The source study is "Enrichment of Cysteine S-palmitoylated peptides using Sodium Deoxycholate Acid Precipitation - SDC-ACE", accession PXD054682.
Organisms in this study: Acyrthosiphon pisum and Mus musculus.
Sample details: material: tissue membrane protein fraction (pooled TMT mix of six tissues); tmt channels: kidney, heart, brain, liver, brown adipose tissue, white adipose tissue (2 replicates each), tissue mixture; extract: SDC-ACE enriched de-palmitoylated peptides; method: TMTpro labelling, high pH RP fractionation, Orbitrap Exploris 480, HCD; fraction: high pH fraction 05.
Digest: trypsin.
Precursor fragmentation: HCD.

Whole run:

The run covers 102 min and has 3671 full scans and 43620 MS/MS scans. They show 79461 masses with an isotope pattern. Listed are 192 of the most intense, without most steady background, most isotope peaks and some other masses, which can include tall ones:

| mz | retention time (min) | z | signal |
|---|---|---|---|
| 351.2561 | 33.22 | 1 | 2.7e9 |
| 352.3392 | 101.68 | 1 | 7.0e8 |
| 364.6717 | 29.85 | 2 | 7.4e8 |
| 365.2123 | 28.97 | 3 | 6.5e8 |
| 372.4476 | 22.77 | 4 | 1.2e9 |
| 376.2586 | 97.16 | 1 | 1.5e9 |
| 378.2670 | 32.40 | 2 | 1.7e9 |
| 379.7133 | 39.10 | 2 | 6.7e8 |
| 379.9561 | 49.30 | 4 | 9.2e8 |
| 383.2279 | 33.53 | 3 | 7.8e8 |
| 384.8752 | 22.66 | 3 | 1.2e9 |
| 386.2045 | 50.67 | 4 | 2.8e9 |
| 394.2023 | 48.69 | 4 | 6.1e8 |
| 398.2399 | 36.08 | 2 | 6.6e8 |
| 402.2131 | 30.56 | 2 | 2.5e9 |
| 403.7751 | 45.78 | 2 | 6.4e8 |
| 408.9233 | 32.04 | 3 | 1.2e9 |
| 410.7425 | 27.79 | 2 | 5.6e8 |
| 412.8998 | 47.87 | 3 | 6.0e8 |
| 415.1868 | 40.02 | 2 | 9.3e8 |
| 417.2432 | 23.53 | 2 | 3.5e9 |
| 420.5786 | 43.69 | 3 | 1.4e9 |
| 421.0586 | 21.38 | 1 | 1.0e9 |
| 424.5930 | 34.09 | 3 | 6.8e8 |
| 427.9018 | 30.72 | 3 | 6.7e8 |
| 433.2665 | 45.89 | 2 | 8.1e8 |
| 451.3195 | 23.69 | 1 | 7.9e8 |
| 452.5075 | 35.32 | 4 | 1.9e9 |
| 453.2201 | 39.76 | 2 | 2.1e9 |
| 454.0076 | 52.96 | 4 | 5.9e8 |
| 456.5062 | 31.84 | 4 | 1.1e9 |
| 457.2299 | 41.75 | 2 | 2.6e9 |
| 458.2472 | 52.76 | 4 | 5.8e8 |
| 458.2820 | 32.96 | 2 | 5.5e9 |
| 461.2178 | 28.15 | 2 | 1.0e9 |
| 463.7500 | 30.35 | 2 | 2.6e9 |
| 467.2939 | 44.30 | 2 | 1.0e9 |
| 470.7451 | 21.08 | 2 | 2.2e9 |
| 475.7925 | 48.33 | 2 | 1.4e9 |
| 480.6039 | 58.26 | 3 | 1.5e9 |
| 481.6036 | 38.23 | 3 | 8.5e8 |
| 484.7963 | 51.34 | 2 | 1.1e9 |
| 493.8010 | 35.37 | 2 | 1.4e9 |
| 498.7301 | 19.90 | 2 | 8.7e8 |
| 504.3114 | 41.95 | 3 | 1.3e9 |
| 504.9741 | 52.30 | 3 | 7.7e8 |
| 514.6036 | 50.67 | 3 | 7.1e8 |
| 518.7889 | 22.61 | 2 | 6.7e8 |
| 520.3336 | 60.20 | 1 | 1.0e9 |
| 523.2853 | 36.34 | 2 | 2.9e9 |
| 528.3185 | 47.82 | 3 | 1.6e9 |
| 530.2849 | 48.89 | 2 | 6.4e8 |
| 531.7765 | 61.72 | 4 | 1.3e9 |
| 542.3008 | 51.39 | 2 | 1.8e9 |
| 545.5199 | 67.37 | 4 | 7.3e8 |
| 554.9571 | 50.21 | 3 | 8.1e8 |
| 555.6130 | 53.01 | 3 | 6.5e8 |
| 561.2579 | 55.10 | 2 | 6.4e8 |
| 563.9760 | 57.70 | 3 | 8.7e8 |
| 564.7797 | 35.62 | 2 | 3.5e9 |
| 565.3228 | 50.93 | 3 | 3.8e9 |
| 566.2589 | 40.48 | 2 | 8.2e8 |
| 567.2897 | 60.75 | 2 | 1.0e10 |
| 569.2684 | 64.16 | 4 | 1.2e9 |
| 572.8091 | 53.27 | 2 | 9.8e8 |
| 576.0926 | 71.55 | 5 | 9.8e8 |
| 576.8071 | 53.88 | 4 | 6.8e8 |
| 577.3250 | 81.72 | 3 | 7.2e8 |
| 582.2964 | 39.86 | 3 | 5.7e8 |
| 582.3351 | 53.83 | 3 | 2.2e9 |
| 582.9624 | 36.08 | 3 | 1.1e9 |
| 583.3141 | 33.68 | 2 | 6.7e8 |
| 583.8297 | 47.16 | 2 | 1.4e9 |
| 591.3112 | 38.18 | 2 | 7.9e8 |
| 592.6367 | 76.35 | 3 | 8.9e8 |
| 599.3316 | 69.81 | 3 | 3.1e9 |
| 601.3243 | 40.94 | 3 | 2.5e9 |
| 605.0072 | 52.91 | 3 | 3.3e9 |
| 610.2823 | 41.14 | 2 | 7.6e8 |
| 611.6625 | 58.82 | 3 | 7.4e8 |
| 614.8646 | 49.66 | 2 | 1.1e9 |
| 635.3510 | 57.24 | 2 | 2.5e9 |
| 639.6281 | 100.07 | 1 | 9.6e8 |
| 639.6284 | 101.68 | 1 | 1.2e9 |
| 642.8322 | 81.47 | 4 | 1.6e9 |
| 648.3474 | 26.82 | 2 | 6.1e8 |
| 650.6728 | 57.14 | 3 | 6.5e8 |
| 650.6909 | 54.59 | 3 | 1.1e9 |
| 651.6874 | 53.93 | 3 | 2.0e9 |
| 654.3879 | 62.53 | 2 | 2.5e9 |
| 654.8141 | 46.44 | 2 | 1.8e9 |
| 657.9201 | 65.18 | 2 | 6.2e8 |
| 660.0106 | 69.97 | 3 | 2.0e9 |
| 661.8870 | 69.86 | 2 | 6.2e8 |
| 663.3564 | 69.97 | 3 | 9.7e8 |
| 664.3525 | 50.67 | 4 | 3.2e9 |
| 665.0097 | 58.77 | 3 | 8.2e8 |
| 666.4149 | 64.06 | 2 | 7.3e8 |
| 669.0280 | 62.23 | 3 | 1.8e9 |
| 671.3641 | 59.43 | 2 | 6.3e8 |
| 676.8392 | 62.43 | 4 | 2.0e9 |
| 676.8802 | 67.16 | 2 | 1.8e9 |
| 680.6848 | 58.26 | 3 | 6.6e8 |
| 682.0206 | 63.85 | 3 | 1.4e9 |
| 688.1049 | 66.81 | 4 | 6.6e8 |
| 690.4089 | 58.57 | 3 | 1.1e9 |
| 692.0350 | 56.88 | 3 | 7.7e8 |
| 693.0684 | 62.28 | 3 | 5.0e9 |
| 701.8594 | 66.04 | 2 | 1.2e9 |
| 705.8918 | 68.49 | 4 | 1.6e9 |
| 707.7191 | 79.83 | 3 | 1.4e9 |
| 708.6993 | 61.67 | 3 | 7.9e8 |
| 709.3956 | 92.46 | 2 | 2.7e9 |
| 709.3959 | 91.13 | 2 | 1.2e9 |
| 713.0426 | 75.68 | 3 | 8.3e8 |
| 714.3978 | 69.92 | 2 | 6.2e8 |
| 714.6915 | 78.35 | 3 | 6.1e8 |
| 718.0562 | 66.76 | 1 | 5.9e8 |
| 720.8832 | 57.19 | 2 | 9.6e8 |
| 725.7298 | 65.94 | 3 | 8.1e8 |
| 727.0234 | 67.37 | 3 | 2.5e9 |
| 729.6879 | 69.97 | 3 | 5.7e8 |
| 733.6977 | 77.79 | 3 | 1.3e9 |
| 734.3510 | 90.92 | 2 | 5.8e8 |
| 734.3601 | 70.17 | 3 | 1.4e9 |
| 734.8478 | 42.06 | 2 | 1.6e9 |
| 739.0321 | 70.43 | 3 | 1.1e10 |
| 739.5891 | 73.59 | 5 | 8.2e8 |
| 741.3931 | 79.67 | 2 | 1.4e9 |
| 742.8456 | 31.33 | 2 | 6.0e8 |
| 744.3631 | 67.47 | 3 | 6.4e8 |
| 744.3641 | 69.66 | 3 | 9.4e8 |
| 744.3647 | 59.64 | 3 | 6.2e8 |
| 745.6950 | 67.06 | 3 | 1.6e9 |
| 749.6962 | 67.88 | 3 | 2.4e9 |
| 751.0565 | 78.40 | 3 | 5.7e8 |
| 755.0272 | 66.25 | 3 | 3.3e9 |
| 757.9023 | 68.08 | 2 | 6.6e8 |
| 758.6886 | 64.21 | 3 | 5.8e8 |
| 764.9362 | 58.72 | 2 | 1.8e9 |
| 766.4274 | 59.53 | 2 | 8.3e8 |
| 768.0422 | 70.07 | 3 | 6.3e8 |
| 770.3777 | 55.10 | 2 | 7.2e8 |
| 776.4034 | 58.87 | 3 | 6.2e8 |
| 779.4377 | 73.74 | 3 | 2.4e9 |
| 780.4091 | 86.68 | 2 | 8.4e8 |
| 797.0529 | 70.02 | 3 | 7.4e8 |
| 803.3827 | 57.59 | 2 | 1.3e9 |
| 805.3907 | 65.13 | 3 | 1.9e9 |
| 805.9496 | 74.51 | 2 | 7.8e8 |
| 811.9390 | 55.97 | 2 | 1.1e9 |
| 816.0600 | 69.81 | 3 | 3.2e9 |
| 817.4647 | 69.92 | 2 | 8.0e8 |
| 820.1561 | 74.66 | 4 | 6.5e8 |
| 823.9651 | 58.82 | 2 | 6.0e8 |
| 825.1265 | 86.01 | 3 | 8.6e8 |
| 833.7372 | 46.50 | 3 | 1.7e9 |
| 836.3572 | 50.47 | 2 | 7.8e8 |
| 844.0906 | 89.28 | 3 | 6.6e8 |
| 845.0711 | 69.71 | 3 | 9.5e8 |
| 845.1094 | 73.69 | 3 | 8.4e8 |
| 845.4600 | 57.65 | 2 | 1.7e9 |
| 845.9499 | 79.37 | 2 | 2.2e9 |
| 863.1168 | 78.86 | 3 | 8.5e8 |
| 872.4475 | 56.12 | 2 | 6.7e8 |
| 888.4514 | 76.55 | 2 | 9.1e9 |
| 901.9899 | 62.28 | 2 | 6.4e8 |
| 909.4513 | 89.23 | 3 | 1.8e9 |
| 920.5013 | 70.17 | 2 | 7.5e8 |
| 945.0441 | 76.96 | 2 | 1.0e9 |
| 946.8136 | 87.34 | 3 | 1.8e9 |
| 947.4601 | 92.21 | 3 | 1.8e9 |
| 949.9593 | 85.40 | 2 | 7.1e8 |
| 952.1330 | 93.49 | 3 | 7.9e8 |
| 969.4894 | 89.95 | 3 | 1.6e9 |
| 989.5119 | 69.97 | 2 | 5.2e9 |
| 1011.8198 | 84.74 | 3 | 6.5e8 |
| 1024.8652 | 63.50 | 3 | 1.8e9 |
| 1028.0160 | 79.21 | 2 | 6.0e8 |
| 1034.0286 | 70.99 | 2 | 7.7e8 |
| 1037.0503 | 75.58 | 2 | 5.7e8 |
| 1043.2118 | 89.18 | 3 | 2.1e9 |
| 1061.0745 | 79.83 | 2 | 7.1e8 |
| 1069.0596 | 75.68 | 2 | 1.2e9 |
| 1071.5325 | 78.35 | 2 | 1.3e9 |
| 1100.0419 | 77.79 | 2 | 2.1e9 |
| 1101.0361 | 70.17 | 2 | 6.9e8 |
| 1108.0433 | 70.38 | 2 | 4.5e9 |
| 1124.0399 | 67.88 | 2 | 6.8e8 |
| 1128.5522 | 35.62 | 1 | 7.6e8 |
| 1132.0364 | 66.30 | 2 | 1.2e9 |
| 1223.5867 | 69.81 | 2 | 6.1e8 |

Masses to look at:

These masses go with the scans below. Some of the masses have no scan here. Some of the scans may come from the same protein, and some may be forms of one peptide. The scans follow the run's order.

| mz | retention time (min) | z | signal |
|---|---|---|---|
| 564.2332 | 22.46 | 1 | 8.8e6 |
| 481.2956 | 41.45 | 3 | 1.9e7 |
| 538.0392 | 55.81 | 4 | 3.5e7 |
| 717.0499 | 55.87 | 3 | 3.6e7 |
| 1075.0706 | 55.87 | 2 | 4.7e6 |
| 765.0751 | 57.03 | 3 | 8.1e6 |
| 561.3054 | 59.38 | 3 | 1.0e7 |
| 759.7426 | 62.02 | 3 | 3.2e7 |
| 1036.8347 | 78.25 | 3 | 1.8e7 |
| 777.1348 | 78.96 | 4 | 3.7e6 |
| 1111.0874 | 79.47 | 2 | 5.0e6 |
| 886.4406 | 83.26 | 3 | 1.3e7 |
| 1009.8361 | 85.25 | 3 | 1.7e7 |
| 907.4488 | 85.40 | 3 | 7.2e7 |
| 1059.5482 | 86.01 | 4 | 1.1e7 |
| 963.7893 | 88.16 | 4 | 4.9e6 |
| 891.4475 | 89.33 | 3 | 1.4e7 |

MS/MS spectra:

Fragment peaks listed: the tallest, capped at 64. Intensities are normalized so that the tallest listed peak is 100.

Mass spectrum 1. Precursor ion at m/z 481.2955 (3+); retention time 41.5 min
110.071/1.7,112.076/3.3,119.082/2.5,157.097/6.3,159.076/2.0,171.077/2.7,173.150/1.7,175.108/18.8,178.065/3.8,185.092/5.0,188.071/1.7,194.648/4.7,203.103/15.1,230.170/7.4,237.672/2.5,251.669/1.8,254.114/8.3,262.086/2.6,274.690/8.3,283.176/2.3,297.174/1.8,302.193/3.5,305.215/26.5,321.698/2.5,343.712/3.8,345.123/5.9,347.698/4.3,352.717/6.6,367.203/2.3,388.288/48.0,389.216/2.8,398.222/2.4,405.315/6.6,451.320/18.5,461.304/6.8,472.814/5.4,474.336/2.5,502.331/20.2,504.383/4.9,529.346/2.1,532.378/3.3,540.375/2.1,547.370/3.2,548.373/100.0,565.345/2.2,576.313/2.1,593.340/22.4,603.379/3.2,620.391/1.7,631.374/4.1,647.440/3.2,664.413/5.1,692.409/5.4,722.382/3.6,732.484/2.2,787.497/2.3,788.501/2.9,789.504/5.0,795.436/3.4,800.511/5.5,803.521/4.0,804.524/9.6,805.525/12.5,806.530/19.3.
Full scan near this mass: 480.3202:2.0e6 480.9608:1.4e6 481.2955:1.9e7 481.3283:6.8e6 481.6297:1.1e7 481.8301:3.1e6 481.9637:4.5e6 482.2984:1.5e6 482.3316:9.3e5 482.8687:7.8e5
Interpretation: TTC(cam)K(tmtpro)VPK(tmtpro)
Chance of being right: 98%
Peak identities: 451.320 is y1+, 548.373 is y2+, 274.690 is y2++, 647.440 is y3+, 540.375 is y4++, 620.391 is y5++, 203.103 is b2+, 795.436 is b4+, 398.222 is b4++, 185.092 is b2-H2O+, 345.123 is b3-H2O+, 389.216 is b4-H2O++, 175.108 is a2+, 692.409 is internal C(cam)K(tmtpro)V, 305.215 is intact tag

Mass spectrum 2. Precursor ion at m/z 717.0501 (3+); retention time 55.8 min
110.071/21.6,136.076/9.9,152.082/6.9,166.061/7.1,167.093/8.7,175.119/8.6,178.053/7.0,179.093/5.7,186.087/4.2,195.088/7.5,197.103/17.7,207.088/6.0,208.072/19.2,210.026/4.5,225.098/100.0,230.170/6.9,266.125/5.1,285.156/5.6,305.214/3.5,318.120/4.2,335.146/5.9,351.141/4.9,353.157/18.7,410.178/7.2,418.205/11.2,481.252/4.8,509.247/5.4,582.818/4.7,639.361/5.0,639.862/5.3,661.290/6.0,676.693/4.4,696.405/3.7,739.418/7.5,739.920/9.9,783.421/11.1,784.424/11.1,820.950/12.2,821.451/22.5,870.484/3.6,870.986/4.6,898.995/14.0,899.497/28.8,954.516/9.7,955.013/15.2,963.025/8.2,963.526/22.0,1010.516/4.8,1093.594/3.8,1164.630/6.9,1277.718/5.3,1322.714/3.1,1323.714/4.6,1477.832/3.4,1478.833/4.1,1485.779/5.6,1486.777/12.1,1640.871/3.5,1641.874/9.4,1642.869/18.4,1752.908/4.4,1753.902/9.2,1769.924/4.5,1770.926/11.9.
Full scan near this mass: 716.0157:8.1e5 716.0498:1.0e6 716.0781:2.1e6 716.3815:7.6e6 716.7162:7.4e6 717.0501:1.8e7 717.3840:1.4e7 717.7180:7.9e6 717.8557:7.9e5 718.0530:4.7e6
Interpretation: SHQGVYSLLAK(tmtpro)NEGGER
Chance of being right: 99%
Peak identities: 175.119 is y1+, 418.205 is y4+, 661.290 is y6+, 1093.594 is y7+, 1164.630 is y8+, 582.818 is y8++, 1277.718 is y9+, 639.361 is y9++, 1477.832 is y11+, 739.418 is y11++, 820.950 is y12++, 870.484 is y13++, 898.995 is y14++, 963.025 is y15++, 225.098 is b2+, 353.157 is b3+, 410.178 is b4+, 509.247 is b5+, 954.516 is y15-NH3++, 207.088 is b2-H2O+, 335.146 is b3-H2O+, 197.103 is a2+, 481.252 is a5+, 186.087 is internal QG, 266.125 is internal HQ, 285.156 is internal QGV, 110.071 is immonium H, 136.076 is immonium Y, 305.214 is intact tag, 639.862 is y9++ isotope, 739.920 is y11++ isotope, 821.451 is y12++ isotope, 870.986 is y13++ isotope, 899.497 is y14++ isotope, 955.013 is y15-NH3++ isotope, 1478.833 is y11+ isotope

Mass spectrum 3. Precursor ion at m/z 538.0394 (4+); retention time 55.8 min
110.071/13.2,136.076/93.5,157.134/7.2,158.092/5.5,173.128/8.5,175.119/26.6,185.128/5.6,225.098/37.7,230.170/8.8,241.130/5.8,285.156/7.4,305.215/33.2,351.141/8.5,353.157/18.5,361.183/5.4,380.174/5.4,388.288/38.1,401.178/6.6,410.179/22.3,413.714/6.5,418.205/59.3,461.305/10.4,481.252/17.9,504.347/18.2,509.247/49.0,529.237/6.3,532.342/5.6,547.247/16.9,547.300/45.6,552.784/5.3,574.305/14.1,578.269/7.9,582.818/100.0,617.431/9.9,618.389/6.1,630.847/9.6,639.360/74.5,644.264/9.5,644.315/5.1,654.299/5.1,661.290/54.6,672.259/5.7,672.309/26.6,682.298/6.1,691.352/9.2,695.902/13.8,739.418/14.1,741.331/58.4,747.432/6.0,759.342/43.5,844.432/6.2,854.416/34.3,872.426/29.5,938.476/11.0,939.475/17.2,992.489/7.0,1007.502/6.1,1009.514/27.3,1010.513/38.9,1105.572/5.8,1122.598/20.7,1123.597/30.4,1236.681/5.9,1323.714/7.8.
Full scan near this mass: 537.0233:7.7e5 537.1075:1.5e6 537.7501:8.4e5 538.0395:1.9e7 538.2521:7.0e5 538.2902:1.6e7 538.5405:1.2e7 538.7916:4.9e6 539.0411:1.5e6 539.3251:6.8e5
Same neutral mass as scan 2, at another charge and at about the same time. Shared peaks include scan 2's b4+, b5+, y1+, y4+, y6+, y8++, y9++ and y11++.
Interpretation: SHQGVYSLLAK(tmtpro)NEGGER
Chance of being right: 99%
Peak identities: 175.119 is y1+, 361.183 is y3+, 418.205 is y4+, 547.247 is y5+, 661.290 is y6+, 547.300 is y7++, 582.818 is y8++, 639.360 is y9++, 695.902 is y10++, 739.418 is y11++, 225.098 is b2+, 353.157 is b3+, 410.179 is b4+, 509.247 is b5+, 672.309 is b6+, 759.342 is b7+, 380.174 is b7++, 872.426 is b8+, 158.092 is y1-NH3+, 401.178 is y4-NH3+, 529.237 is y5-H2O+, 644.264 is y6-NH3+, 574.305 is y8-NH3++, 630.847 is y9-NH3++, 654.299 is b6-H2O+, 741.331 is b7-H2O+, 854.416 is b8-H2O+, 481.252 is a5+, 644.315 is a6+, 844.432 is a8+, 157.134 is internal LA-CO, 185.128 is internal LA, 285.156 is internal QGV, 504.347 is internal AK(tmtpro), 617.431 is internal LAK(tmtpro), 618.389 is internal AK(tmtpro)N, 747.432 is internal AK(tmtpro)NE, 110.071 is immonium H, 136.076 is immonium Y, 305.215 is intact tag

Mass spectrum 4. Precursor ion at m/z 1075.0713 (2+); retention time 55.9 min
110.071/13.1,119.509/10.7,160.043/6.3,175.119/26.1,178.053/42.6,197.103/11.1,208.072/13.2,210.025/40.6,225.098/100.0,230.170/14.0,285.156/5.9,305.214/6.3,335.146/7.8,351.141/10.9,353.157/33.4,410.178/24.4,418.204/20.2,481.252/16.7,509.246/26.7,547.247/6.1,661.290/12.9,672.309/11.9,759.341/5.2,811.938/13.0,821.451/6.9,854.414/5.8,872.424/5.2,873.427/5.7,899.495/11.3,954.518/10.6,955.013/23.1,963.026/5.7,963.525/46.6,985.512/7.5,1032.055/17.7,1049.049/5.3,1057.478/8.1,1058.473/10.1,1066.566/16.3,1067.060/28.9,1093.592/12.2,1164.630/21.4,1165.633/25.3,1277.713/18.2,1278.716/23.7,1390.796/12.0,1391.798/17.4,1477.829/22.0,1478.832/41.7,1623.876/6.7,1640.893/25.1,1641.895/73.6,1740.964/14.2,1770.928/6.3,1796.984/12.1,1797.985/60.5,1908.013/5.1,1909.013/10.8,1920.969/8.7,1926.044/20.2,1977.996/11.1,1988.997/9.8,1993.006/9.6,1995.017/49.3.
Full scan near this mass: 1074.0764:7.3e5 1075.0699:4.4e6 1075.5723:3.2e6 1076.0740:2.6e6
The same neutral mass as scan 2, in a different charge state and at about the same time. The peaks in common include scan 2's y1+, y4+, y6+, y7+, y8+, y9+, y11+ and y15++.
Interpretation: SHQGVYSLLAK(tmtpro)NEGGER
Chance of being right: 99%
Peak identities: 175.119 is y1+, 418.204 is y4+, 547.247 is y5+, 661.290 is y6+, 1093.592 is y7+, 1164.630 is y8+, 1277.713 is y9+, 1390.796 is y10+, 1477.829 is y11+, 1640.893 is y12+, 1796.984 is y14+, 963.026 is y15++, 225.098 is b2+, 353.157 is b3+, 410.178 is b4+, 509.246 is b5+, 672.309 is b6+, 759.341 is b7+, 872.424 is b8+, 985.512 is b9+, 1623.876 is y12-NH3+, 811.938 is y12-H2O++, 1908.013 is y15-NH3+, 954.518 is y15-NH3++, 335.146 is b3-H2O+, 854.414 is b8-H2O+, 197.103 is a2+, 481.252 is a5+, 1066.566 is precursor-NH3++, 285.156 is internal QGV, 110.071 is immonium H, 305.214 is intact tag, 873.427 is b8+ isotope, 955.013 is y15-NH3++ isotope, 1067.060 is precursor-NH3++ isotope, 1165.633 is y8+ isotope, 1278.716 is y9+ isotope, 1391.798 is y10+ isotope, 1909.013 is y15-NH3+ isotope

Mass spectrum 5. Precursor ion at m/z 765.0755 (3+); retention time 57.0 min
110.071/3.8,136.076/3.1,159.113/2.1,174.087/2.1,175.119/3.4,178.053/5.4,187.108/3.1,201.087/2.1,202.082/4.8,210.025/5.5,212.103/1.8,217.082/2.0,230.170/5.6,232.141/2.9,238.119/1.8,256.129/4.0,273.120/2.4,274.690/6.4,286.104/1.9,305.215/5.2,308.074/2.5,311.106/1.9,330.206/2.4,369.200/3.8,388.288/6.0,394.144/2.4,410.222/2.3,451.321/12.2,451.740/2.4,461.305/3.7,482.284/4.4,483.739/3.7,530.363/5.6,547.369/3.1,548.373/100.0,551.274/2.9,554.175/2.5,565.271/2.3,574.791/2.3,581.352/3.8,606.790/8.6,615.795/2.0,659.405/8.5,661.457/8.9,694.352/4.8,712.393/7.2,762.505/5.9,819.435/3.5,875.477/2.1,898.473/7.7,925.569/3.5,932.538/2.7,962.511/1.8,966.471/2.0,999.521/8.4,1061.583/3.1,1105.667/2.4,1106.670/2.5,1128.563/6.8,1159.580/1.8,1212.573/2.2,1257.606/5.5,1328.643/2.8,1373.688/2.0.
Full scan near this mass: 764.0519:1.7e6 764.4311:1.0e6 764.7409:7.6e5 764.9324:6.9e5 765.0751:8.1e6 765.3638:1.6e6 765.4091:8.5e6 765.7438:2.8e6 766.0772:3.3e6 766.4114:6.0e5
Interpretation: VSSEPK(tmtpro)EC(cam)M(ox)YTIPK(tmtpro)
Chance of being right: 99%
Peak identities: 451.321 is y1+, 548.373 is y2+, 274.690 is y2++, 661.457 is y3+, 762.505 is y4+, 925.569 is y5+, 187.108 is b2+, 932.538 is b6+, 1061.583 is b7+, 530.363 is y2-H2O+, 256.129 is b3-H2O+, 159.113 is a2+, 217.082 is internal SE, 308.074 is internal C(cam)M(ox), 311.106 is internal M(ox)Y, 659.405 is internal EPK(tmtpro), 819.435 is internal PK(tmtpro)EC(cam), 966.471 is internal PK(tmtpro)EC(cam)M(ox), 136.076 is immonium Y, 305.215 is intact tag

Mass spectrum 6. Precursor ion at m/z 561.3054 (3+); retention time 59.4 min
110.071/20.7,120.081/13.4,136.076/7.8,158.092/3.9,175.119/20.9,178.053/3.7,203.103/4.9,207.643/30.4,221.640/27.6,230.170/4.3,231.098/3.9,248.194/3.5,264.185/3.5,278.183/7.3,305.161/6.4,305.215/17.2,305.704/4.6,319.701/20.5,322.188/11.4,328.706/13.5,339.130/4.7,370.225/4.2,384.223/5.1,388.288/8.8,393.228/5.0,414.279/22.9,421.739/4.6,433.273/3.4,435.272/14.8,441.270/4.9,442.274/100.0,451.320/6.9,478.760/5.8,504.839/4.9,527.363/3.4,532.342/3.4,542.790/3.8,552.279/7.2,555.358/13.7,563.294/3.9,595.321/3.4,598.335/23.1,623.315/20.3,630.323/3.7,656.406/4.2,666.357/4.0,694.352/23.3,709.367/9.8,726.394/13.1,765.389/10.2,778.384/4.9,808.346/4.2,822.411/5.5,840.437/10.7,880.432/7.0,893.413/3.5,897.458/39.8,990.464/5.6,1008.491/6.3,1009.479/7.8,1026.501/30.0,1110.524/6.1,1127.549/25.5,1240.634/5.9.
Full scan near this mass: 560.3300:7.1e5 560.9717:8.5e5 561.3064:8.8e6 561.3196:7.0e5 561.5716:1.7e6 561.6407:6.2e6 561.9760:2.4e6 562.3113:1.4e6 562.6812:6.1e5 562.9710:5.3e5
Interpretation: (tmtpro)-HLTEGNQYLFR
Chance of being right: 99%
Peak identities: 175.119 is y1+, 322.188 is y2+, 435.272 is y3+, 598.335 is y4+, 726.394 is y5+, 840.437 is y6+, 897.458 is y7+, 1026.501 is y8+, 1127.549 is y9+, 1240.634 is y10+, 442.274 is b1+, 221.640 is b1++, 555.358 is b2+, 278.183 is b2++, 656.406 is b3+, 328.706 is b3++, 393.228 is b4++, 421.739 is b5++, 478.760 is b6++, 542.790 is b7++, 158.092 is y1-NH3+, 305.161 is y2-NH3+, 709.367 is y5-NH3+, 880.432 is y7-NH3+, 1008.491 is y8-H2O+, 1009.479 is y8-NH3+, 1110.524 is y9-NH3+, 319.701 is b3-H2O++, 384.223 is b4-H2O++, 414.279 is a1+, 527.363 is a2+, 203.103 is internal TE-CO, 231.098 is internal TE, 552.279 is internal QYLF, 110.071 is immonium H, 120.081 is immonium F, 136.076 is immonium Y, 305.215 is intact tag

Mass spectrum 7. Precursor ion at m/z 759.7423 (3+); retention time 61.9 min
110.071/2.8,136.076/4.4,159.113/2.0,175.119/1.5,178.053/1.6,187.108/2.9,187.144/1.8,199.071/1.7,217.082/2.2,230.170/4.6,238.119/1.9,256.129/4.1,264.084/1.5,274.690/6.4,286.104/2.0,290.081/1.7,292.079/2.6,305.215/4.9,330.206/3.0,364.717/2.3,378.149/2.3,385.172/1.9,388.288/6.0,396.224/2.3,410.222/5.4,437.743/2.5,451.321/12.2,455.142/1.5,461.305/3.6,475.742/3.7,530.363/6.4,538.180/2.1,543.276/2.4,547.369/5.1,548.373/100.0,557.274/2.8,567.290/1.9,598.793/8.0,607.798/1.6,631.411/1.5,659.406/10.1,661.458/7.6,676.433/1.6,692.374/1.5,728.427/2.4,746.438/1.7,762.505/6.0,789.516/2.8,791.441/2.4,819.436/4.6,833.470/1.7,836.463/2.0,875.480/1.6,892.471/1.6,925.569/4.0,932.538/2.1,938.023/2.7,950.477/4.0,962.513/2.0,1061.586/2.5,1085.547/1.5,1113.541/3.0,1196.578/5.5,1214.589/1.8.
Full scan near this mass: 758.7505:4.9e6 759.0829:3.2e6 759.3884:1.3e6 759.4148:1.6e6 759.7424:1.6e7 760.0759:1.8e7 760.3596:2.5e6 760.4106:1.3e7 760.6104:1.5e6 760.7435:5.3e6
Compared with scan 5, this peptide measures about 16.00 Da lighter. Shared peaks include that scan's b6+, b7+, y1+, y2+, y2++, y3+, y4+ and y5+.
Interpretation: VSSEPK(tmtpro)EC(cam)MYTIPK(tmtpro)
Chance of being right: 99%
Peak identities: 451.321 is y1+, 548.373 is y2+, 274.690 is y2++, 661.458 is y3+, 762.505 is y4+, 925.569 is y5+, 938.023 is y10++, 187.108 is b2+, 932.538 is b6+, 1061.586 is b7+, 530.363 is y2-H2O+, 256.129 is b3-H2O+, 385.172 is b4-H2O+, 159.113 is a2+, 199.071 is internal SE-H2O, 217.082 is internal SE, 264.084 is internal C(cam)M-CO, 290.081 is internal EC(cam), 292.079 is internal C(cam)M, 455.142 is internal C(cam)MY, 659.406 is internal EPK(tmtpro), 746.438 is internal SEPK(tmtpro), 819.436 is internal PK(tmtpro)EC(cam), 950.477 is internal PK(tmtpro)EC(cam)M, 1113.541 is internal PK(tmtpro)EC(cam)MY, 136.076 is immonium Y, 305.215 is intact tag

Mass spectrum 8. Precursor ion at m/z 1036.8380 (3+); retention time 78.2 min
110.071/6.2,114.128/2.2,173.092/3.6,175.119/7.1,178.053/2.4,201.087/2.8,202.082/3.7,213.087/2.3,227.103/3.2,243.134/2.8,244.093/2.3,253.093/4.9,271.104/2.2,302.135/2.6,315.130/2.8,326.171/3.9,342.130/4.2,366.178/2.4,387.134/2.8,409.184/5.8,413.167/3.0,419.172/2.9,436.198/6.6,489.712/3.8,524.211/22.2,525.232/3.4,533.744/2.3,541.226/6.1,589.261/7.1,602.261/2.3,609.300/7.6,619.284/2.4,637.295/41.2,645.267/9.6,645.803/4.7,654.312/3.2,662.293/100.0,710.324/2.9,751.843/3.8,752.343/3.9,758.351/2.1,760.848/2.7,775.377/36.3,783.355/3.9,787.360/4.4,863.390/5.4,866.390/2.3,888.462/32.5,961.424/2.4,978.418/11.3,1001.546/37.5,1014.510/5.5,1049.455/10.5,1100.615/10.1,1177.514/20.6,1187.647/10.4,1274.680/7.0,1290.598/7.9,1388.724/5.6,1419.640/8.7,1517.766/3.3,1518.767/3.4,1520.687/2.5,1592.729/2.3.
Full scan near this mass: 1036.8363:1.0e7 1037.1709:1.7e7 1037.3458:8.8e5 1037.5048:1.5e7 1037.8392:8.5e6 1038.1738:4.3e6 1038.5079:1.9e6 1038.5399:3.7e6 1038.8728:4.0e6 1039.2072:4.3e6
Interpretation: DGVHDIPEDAQLETAENSSVIIIPEC(cam)TR
Chance of being right: 90%
Peak identities: 175.119 is y1+, 436.198 is y3+, 662.293 is y5+, 775.377 is y6+, 888.462 is y7+, 1001.546 is y8+, 1100.615 is y9+, 1187.647 is y10+, 1274.680 is y11+, 1388.724 is y12+, 1517.766 is y13+, 409.184 is b4+, 524.211 is b5+, 637.295 is b6+, 863.390 is b8+, 978.418 is b9+, 489.712 is b9++, 1049.455 is b10+, 525.232 is b10++, 1177.514 is b11+, 589.261 is b11++, 1290.598 is b12+, 645.803 is b12++, 1419.640 is b13+, 710.324 is b13++, 1520.687 is b14+, 760.848 is b14++, 961.424 is b18++, 419.172 is y3-NH3+, 645.267 is y5-NH3+, 758.351 is y6-NH3+, 619.284 is b6-H2O+, 751.843 is b14-H2O++, 787.360 is b15-H2O++, 609.300 is a6+, 173.092 is internal TA, 201.087 is internal AE, 202.082 is internal NS, 227.103 is internal PE, 243.134 is internal LE, 244.093 is internal EN, 253.093 is internal HD, 302.135 is internal ETA, 315.130 is internal DAQ, 326.171 is internal DIP, 342.130 is internal PED, 366.178 is internal HDI, 387.134 is internal PEC(cam), 413.167 is internal PEDA, 541.226 is internal PEDAQ, 654.312 is internal PEDAQL, 110.071 is immonium H, 752.343 is b14-H2O++ isotope, 1518.767 is y13+ isotope

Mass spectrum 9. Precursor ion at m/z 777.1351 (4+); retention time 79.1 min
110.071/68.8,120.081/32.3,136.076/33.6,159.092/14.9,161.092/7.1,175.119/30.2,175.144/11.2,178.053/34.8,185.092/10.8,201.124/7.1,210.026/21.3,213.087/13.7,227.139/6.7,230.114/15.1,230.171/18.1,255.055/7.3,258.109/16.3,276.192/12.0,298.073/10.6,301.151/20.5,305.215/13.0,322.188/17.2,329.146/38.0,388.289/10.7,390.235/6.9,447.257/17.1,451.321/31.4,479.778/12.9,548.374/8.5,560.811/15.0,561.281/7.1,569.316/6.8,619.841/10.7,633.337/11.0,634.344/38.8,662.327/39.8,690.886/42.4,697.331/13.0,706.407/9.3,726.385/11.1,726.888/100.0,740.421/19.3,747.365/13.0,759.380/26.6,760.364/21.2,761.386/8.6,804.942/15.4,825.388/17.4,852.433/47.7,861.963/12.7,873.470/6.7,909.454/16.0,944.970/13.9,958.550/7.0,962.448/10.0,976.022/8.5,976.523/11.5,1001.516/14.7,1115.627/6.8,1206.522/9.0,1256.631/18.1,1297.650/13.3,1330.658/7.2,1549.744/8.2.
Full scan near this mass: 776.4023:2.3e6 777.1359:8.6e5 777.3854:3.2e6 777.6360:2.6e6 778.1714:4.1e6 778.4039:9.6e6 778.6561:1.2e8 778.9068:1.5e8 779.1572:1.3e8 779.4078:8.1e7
Interpretation: (tmtpro)-RLC(cam)PTTSFLVENLDEHQM(ox)YEFR
Chance of being right: 90%
Peak identities: 175.119 is y1+, 322.188 is y2+, 560.811 is b7++, 634.344 is b8++, 690.886 is b9++, 740.421 is b10++, 804.942 is b11++, 861.963 is b12++, 976.022 is b14++, 697.331 is y5-CH4SO+, 825.388 is y6-CH4SO+, 962.448 is y7-CH4SO+, 1206.522 is y9-CH4SO+, 110.071 is immonium H, 120.081 is immonium F, 136.076 is immonium Y, 305.215 is intact tag, 976.523 is b14++ isotope

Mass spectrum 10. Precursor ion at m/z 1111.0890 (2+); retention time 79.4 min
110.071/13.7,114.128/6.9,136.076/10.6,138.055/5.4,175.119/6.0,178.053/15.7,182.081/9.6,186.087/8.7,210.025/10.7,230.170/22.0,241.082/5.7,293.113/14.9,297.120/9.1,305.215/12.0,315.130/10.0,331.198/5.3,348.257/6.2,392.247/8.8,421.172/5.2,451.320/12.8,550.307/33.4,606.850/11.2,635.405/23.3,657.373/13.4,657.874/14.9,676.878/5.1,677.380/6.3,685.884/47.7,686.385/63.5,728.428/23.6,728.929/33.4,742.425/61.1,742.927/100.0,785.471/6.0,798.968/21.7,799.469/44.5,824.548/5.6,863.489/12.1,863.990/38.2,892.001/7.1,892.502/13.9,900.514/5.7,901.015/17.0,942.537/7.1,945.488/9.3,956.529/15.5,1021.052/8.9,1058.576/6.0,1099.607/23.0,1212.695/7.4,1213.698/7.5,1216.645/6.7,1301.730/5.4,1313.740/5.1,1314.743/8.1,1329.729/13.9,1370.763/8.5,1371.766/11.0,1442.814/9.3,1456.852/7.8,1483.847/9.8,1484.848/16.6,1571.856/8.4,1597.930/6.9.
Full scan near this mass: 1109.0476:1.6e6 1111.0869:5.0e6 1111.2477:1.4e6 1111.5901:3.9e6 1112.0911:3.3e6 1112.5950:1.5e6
Interpretation: (tmtpro)-SK(tmtpro)C(cam)DITGLIEGQEY
Chance of being right: 99%
Peak identities: 182.081 is y1+, 392.247 is b1+, 824.548 is b2+, 1099.607 is b4+, 1212.695 is b5+, 1313.740 is b6+, 1370.763 is b7+, 685.884 is b7++, 1483.847 is b8+, 742.425 is b8++, 798.968 is b9++, 863.489 is b10++, 892.001 is b11++, 293.113 is y2-H2O+, 421.172 is y3-H2O+, 676.878 is b7-H2O++, 297.120 is internal EGQ-H2O, 315.130 is internal EGQ, 136.076 is immonium Y, 305.215 is intact tag, 677.380 is b7-H2O++ isotope, 686.385 is b7++ isotope, 742.927 is b8++ isotope, 892.502 is b11++ isotope, 1213.698 is b5+ isotope, 1314.743 is b6+ isotope, 1371.766 is b7+ isotope, 1484.848 is b8+ isotope

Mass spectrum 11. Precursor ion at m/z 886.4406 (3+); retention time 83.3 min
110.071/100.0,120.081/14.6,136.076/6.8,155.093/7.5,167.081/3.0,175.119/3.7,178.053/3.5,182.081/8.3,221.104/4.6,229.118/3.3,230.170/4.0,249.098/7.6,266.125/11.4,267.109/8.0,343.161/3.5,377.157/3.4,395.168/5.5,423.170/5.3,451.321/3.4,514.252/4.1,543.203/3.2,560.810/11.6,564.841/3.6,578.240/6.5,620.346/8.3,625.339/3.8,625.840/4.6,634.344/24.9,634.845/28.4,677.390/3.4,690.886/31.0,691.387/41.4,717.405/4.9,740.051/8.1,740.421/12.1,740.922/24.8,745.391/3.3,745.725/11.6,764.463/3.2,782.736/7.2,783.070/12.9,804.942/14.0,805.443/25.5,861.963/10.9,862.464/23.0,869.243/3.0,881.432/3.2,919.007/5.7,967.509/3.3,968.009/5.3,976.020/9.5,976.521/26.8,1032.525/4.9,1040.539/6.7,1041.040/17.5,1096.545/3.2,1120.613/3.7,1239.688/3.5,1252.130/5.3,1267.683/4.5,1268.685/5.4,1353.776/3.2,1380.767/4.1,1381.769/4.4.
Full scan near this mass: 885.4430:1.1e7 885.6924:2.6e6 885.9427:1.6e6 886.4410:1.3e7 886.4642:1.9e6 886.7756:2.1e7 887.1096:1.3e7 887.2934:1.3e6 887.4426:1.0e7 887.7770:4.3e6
Relative to scan 9, the neutral mass is about 448.21 Da lighter. The peaks in common include scan 9's b7++, b8++, b9++, b10++, b11++, b12++ and b14++.
Interpretation: (tmtpro)-RLC(cam)PTTSFLVENLDEHQMY
Chance of being right: 99%
Peak identities: 182.081 is y1+, 578.240 is y4+, 1120.613 is b7+, 560.810 is b7++, 1267.683 is b8+, 634.344 is b8++, 1380.767 is b9+, 690.886 is b9++, 740.421 is b10++, 804.942 is b11++, 861.963 is b12++, 976.020 is b14++, 1040.539 is b15++, 423.170 is y3-H2O+, 717.405 is b3-NH3+, 625.339 is b8-H2O++, 967.509 is b14-NH3++, 1239.688 is a8+, 229.118 is internal VE, 249.098 is internal EH-H2O, 266.125 is internal HQ, 267.109 is internal EH, 343.161 is internal VEN, 377.157 is internal EHQ-H2O, 395.168 is internal EHQ, 110.071 is immonium H, 120.081 is immonium F, 136.076 is immonium Y, 625.840 is b8-H2O++ isotope, 634.845 is b8++ isotope, 691.387 is b9++ isotope, 805.443 is b11++ isotope, 968.009 is b14-NH3++ isotope, 1268.685 is b8+ isotope, 1381.769 is b9+ isotope

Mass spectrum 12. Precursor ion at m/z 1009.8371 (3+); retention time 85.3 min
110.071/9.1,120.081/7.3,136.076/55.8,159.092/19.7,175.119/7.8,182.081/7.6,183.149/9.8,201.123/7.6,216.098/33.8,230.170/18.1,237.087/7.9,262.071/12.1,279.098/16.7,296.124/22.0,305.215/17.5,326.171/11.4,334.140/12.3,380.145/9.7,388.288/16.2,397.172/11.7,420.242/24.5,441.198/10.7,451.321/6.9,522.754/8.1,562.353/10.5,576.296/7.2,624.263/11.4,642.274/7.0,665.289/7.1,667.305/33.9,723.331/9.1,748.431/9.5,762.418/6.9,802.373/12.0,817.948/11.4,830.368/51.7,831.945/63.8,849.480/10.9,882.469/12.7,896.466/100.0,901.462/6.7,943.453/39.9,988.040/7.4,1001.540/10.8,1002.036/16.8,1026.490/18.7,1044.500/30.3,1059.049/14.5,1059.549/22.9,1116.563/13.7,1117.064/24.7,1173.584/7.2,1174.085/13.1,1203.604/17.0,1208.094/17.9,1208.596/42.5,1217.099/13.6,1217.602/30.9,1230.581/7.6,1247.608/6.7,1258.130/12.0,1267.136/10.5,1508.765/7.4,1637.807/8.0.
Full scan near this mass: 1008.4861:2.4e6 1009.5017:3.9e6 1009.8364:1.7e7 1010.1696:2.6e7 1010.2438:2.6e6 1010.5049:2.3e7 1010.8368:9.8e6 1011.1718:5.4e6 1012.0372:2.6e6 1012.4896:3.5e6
Interpretation: (tmtpro)-DSC(cam)YLTWK(tmtpro)EPLDDGGSVVTNY
Chance of being right: 99%
Peak identities: 182.081 is y1+, 296.124 is y2+, 397.172 is y3+, 420.242 is b1+, 667.305 is b3+, 830.368 is b4+, 943.453 is b5+, 1044.500 is b6+, 1230.581 is b7+, 831.945 is b8++, 896.466 is b9++, 1001.540 is b11++, 1059.049 is b12++, 1116.563 is b13++, 1173.584 is b15++, 1217.099 is b16++, 279.098 is y2-NH3+, 380.145 is y3-NH3+, 1026.490 is b6-H2O+, 1208.094 is b16-H2O++, 1208.596 is b16-NH3++, 1258.130 is b17-NH3++, 802.373 is a4+, 201.123 is internal VT, 216.098 is internal TN, 326.171 is internal PLD, 441.198 is internal PLDD, 562.353 is internal K(tmtpro)E, 748.431 is internal WK(tmtpro)E, 849.480 is internal TWK(tmtpro)E, 136.076 is immonium Y, 159.092 is immonium W, 305.215 is intact tag, 1002.036 is b11++ isotope, 1059.549 is b12++ isotope, 1117.064 is b13++ isotope, 1174.085 is b15++ isotope, 1217.602 is b16++ isotope

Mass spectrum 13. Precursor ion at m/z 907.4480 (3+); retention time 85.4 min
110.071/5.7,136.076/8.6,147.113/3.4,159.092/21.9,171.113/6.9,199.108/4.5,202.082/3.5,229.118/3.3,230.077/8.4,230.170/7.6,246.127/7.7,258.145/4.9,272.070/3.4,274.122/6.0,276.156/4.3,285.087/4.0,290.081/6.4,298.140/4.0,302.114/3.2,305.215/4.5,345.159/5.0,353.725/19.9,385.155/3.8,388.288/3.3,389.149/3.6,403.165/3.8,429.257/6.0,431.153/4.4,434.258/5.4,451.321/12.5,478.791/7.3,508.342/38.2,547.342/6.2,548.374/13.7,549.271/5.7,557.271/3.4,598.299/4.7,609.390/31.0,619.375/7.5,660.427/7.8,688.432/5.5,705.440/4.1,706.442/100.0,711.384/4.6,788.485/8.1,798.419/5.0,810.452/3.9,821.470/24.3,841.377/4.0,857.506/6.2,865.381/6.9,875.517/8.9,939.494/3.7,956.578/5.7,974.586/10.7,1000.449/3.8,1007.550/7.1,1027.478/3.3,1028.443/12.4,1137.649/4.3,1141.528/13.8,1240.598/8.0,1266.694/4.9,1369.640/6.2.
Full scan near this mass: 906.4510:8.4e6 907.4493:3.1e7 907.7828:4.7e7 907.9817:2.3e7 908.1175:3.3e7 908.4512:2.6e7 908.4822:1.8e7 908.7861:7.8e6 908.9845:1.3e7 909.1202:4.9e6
Interpretation: NDGGSPVTHYIVEC(cam)LAWDPTGK(tmtpro)
Chance of being right: 99%
Peak identities: 451.321 is y1+, 508.342 is y2+, 609.390 is y3+, 706.442 is y4+, 353.725 is y4++, 821.470 is y5+, 1007.550 is y6+, 230.077 is b2+, 431.153 is b5+, 865.381 is b9+, 1028.443 is b10+, 1141.528 is b11+, 1240.598 is b12+, 1369.640 is b13+, 688.432 is y4-H2O+, 202.082 is a2+, 1000.449 is a10+, 171.113 is internal PT-CO, 199.108 is internal PT, 229.118 is internal VE, 246.127 is internal C(cam)L-CO, 272.070 is internal EC(cam)-H2O, 274.122 is internal C(cam)L, 290.081 is internal EC(cam), 302.114 is internal WD, 345.159 is internal C(cam)LA, 385.155 is internal EC(cam)L-H2O, 389.149 is internal VEC(cam), 403.165 is internal EC(cam)L, 598.299 is internal PVTHY, 711.384 is internal PVTHYI, 110.071 is immonium H, 136.076 is immonium Y, 159.092 is immonium W, 305.215 is intact tag

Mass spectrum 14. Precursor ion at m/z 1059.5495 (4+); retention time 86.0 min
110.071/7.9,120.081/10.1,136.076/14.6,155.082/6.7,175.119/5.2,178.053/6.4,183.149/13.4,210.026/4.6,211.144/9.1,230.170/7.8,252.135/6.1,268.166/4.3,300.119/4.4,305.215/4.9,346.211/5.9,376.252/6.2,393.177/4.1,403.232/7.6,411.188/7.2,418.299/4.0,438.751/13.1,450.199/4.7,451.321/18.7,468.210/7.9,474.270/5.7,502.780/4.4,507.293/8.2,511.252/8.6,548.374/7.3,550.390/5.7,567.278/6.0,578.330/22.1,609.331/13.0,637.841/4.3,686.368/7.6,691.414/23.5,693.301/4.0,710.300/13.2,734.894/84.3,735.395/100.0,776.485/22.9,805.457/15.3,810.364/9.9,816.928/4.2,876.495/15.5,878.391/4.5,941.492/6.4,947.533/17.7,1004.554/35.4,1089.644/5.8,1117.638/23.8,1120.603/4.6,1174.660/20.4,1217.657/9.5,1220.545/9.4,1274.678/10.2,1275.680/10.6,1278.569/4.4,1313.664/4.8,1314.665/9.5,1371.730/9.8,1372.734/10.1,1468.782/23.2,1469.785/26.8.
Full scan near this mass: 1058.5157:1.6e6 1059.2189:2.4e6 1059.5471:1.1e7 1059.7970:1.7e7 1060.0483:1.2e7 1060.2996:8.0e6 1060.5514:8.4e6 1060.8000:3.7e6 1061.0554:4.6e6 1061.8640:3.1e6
Interpretation: (tmtpro)-AMAINAAGIGPPSEPSDPAVAGDPIYPPGPPSC(cam)PEVK(tmtpro)
Chance of being right: 99%
Peak identities: 451.321 is y1+, 550.390 is y2+, 776.485 is y4+, 1120.603 is y7+, 1217.657 is y8+, 609.331 is y8++, 1274.678 is y9+, 637.841 is y9++, 1371.730 is y10+, 686.368 is y10++, 1468.782 is y11+, 734.894 is y11++, 376.252 is b1+, 507.293 is b2+, 578.330 is b3+, 691.414 is b4+, 805.457 is b5+, 876.495 is b6+, 947.533 is b7+, 1004.554 is b8+, 1117.638 is b9+, 1174.660 is b10+, 1089.644 is a9+, 155.082 is internal GP, 183.149 is internal PI-CO, 211.144 is internal PI, 252.135 is internal GPP, 268.166 is internal IGP, 300.119 is internal PSD, 411.188 is internal PPSE, 468.210 is internal PSDPA, 511.252 is internal PAVAGD, 567.278 is internal PSDPAV, 136.076 is immonium Y, 305.215 is intact tag, 735.395 is y11++ isotope, 1275.680 is y9+ isotope, 1372.734 is y10+ isotope, 1469.785 is y11+ isotope

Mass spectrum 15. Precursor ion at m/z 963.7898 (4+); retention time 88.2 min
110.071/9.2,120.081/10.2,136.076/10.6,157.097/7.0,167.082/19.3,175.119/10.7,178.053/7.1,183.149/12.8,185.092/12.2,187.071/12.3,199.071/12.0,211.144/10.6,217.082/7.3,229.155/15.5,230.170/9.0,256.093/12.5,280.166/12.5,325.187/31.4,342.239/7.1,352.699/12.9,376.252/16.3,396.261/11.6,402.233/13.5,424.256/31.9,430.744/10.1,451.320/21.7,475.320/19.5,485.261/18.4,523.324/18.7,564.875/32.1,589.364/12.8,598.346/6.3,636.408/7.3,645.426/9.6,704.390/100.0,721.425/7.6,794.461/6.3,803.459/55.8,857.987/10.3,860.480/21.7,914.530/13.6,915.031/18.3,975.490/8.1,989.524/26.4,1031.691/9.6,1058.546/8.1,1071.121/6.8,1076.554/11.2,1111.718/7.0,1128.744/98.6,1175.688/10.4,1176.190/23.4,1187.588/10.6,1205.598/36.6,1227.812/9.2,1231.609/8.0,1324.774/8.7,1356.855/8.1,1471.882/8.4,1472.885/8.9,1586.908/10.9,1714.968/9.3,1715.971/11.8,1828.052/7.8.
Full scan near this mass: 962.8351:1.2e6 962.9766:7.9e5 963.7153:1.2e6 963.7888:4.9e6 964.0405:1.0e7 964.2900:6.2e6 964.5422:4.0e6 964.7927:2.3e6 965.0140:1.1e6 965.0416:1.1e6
Interpretation: (tmtpro)-AVNDVGESEPSLPLNVVIQDDEVPPTIK(tmtpro)LR
Chance of being right: 99%
Peak identities: 175.119 is y1+, 1031.691 is y6+, 1128.744 is y7+, 564.875 is y7++, 1227.812 is y8+, 1356.855 is y9+, 1471.882 is y10+, 1586.908 is y11+, 1714.968 is y12+, 857.987 is y12++, 1828.052 is y13+, 914.530 is y13++, 1175.688 is y18++, 376.252 is b1+, 475.320 is b2+, 589.364 is b3+, 704.390 is b4+, 803.459 is b5+, 860.480 is b6+, 989.524 is b7+, 1076.554 is b8+, 1205.598 is b9+, 1111.718 is y7-NH3+, 1058.546 is b8-H2O+, 1187.588 is b9-H2O+, 157.097 is internal VG, 167.082 is internal PS-H2O, 183.149 is internal LP-CO, 185.092 is internal PS, 187.071 is internal GE, 199.071 is internal ES-H2O, 211.144 is internal LP, 217.082 is internal ES, 325.187 is internal PLN, 424.256 is internal PLNV, 523.324 is internal PLNVV, 636.408 is internal PLNVVI, 915.031 is y13++ isotope, 1176.190 is y18++ isotope, 1472.885 is y10+ isotope, 1715.971 is y12+ isotope

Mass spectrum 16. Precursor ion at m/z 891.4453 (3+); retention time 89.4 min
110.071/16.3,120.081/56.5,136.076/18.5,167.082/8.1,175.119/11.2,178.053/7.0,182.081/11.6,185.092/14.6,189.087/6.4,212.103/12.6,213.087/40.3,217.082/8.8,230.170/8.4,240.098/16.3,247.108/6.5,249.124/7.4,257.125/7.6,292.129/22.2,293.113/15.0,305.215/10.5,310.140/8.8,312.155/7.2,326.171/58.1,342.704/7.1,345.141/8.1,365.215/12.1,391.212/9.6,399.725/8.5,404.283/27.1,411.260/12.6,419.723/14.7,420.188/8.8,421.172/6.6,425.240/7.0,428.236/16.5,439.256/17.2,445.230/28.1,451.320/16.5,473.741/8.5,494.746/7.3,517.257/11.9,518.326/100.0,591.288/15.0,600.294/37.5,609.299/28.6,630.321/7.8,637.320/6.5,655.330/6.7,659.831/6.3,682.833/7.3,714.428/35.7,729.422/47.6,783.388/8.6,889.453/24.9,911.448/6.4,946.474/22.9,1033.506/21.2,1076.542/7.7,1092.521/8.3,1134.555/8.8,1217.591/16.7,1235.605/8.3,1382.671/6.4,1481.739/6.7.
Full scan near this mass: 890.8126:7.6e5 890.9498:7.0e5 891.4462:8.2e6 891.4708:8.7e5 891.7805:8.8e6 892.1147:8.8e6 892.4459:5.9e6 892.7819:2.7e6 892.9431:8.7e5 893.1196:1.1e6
Interpretation: (tmtpro)-VNPNC(cam)GSTTFVVPDLISEQQY
Chance of being right: 99%
Peak identities: 182.081 is y1+, 310.140 is y2+, 1092.521 is y9+, 404.283 is b1+, 518.326 is b2+, 729.422 is b4+, 889.453 is b5+, 946.474 is b6+, 1033.506 is b7+, 1134.555 is b8+, 1235.605 is b9+, 1382.671 is b10+, 1481.739 is b11+, 292.129 is y2-H2O+, 293.113 is y2-NH3+, 420.188 is y3-H2O+, 421.172 is y3-NH3+, 1217.591 is b9-H2O+, 312.155 is internal VPD, 326.171 is internal PDL, 345.141 is internal SEQ, 425.240 is internal VPDL, 439.256 is internal PDLI, 655.330 is internal PDLISE, 120.081 is immonium F, 136.076 is immonium Y, 305.215 is intact tag

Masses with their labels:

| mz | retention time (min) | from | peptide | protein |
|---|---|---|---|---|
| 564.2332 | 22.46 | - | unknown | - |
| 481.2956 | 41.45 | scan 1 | TTC(cam)K(tmtpro)VPK(tmtpro) | Ttn |
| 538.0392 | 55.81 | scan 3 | SHQGVYSLLAK(tmtpro)NEGGER | Ttn |
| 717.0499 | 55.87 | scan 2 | SHQGVYSLLAK(tmtpro)NEGGER | Ttn |
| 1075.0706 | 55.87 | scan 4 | SHQGVYSLLAK(tmtpro)NEGGER | Ttn |
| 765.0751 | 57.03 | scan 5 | VSSEPK(tmtpro)EC(cam)M(ox)YTIPK(tmtpro) | Ttn |
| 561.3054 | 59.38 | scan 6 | (tmtpro)-HLTEGNQYLFR | Ttn |
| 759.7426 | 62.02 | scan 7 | VSSEPK(tmtpro)EC(cam)MYTIPK(tmtpro) | Ttn |
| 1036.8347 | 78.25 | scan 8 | DGVHDIPEDAQLETAENSSVIIIPEC(cam)TR | Ttn |
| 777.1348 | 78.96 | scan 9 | (tmtpro)-RLC(cam)PTTSFLVENLDEHQM(ox)YEFR | Ttn |
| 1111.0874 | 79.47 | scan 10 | (tmtpro)-SK(tmtpro)C(cam)DITGLIEGQEY | Ttn |
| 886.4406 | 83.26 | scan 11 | (tmtpro)-RLC(cam)PTTSFLVENLDEHQMY | Ttn |
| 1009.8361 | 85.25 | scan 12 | (tmtpro)-DSC(cam)YLTWK(tmtpro)EPLDDGGSVVTNY | Ttn |
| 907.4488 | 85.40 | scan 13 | NDGGSPVTHYIVEC(cam)LAWDPTGK(tmtpro) | Ttn |
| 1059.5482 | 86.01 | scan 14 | (tmtpro)-AMAINAAGIGPPSEPSDPAVAGDPIYPPGPPSC(cam)PEVK(tmtpro) | Ttn |
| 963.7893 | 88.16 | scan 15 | (tmtpro)-AVNDVGESEPSLPLNVVIQDDEVPPTIK(tmtpro)LR | Ttn |
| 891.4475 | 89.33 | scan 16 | (tmtpro)-VNPNC(cam)GSTTFVVPDLISEQQY | Ttn |

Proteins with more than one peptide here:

- Scans 1, 2, 3, 4, 5, 6, 7, 8, 9, 10, 11, 12, 13, 14, 15 and 16: 13 peptides of Titin (Ttn, A2ASS6). These scans cover residues 17041-17054, 17136-17157, 17160-17189, 17467-17503, 17645-17672, 17750-17770, 17826-17847, 18056-18069, 18377-18393, 18758-18764, 19113-19133 and 19161-19171 of its 35213 residues.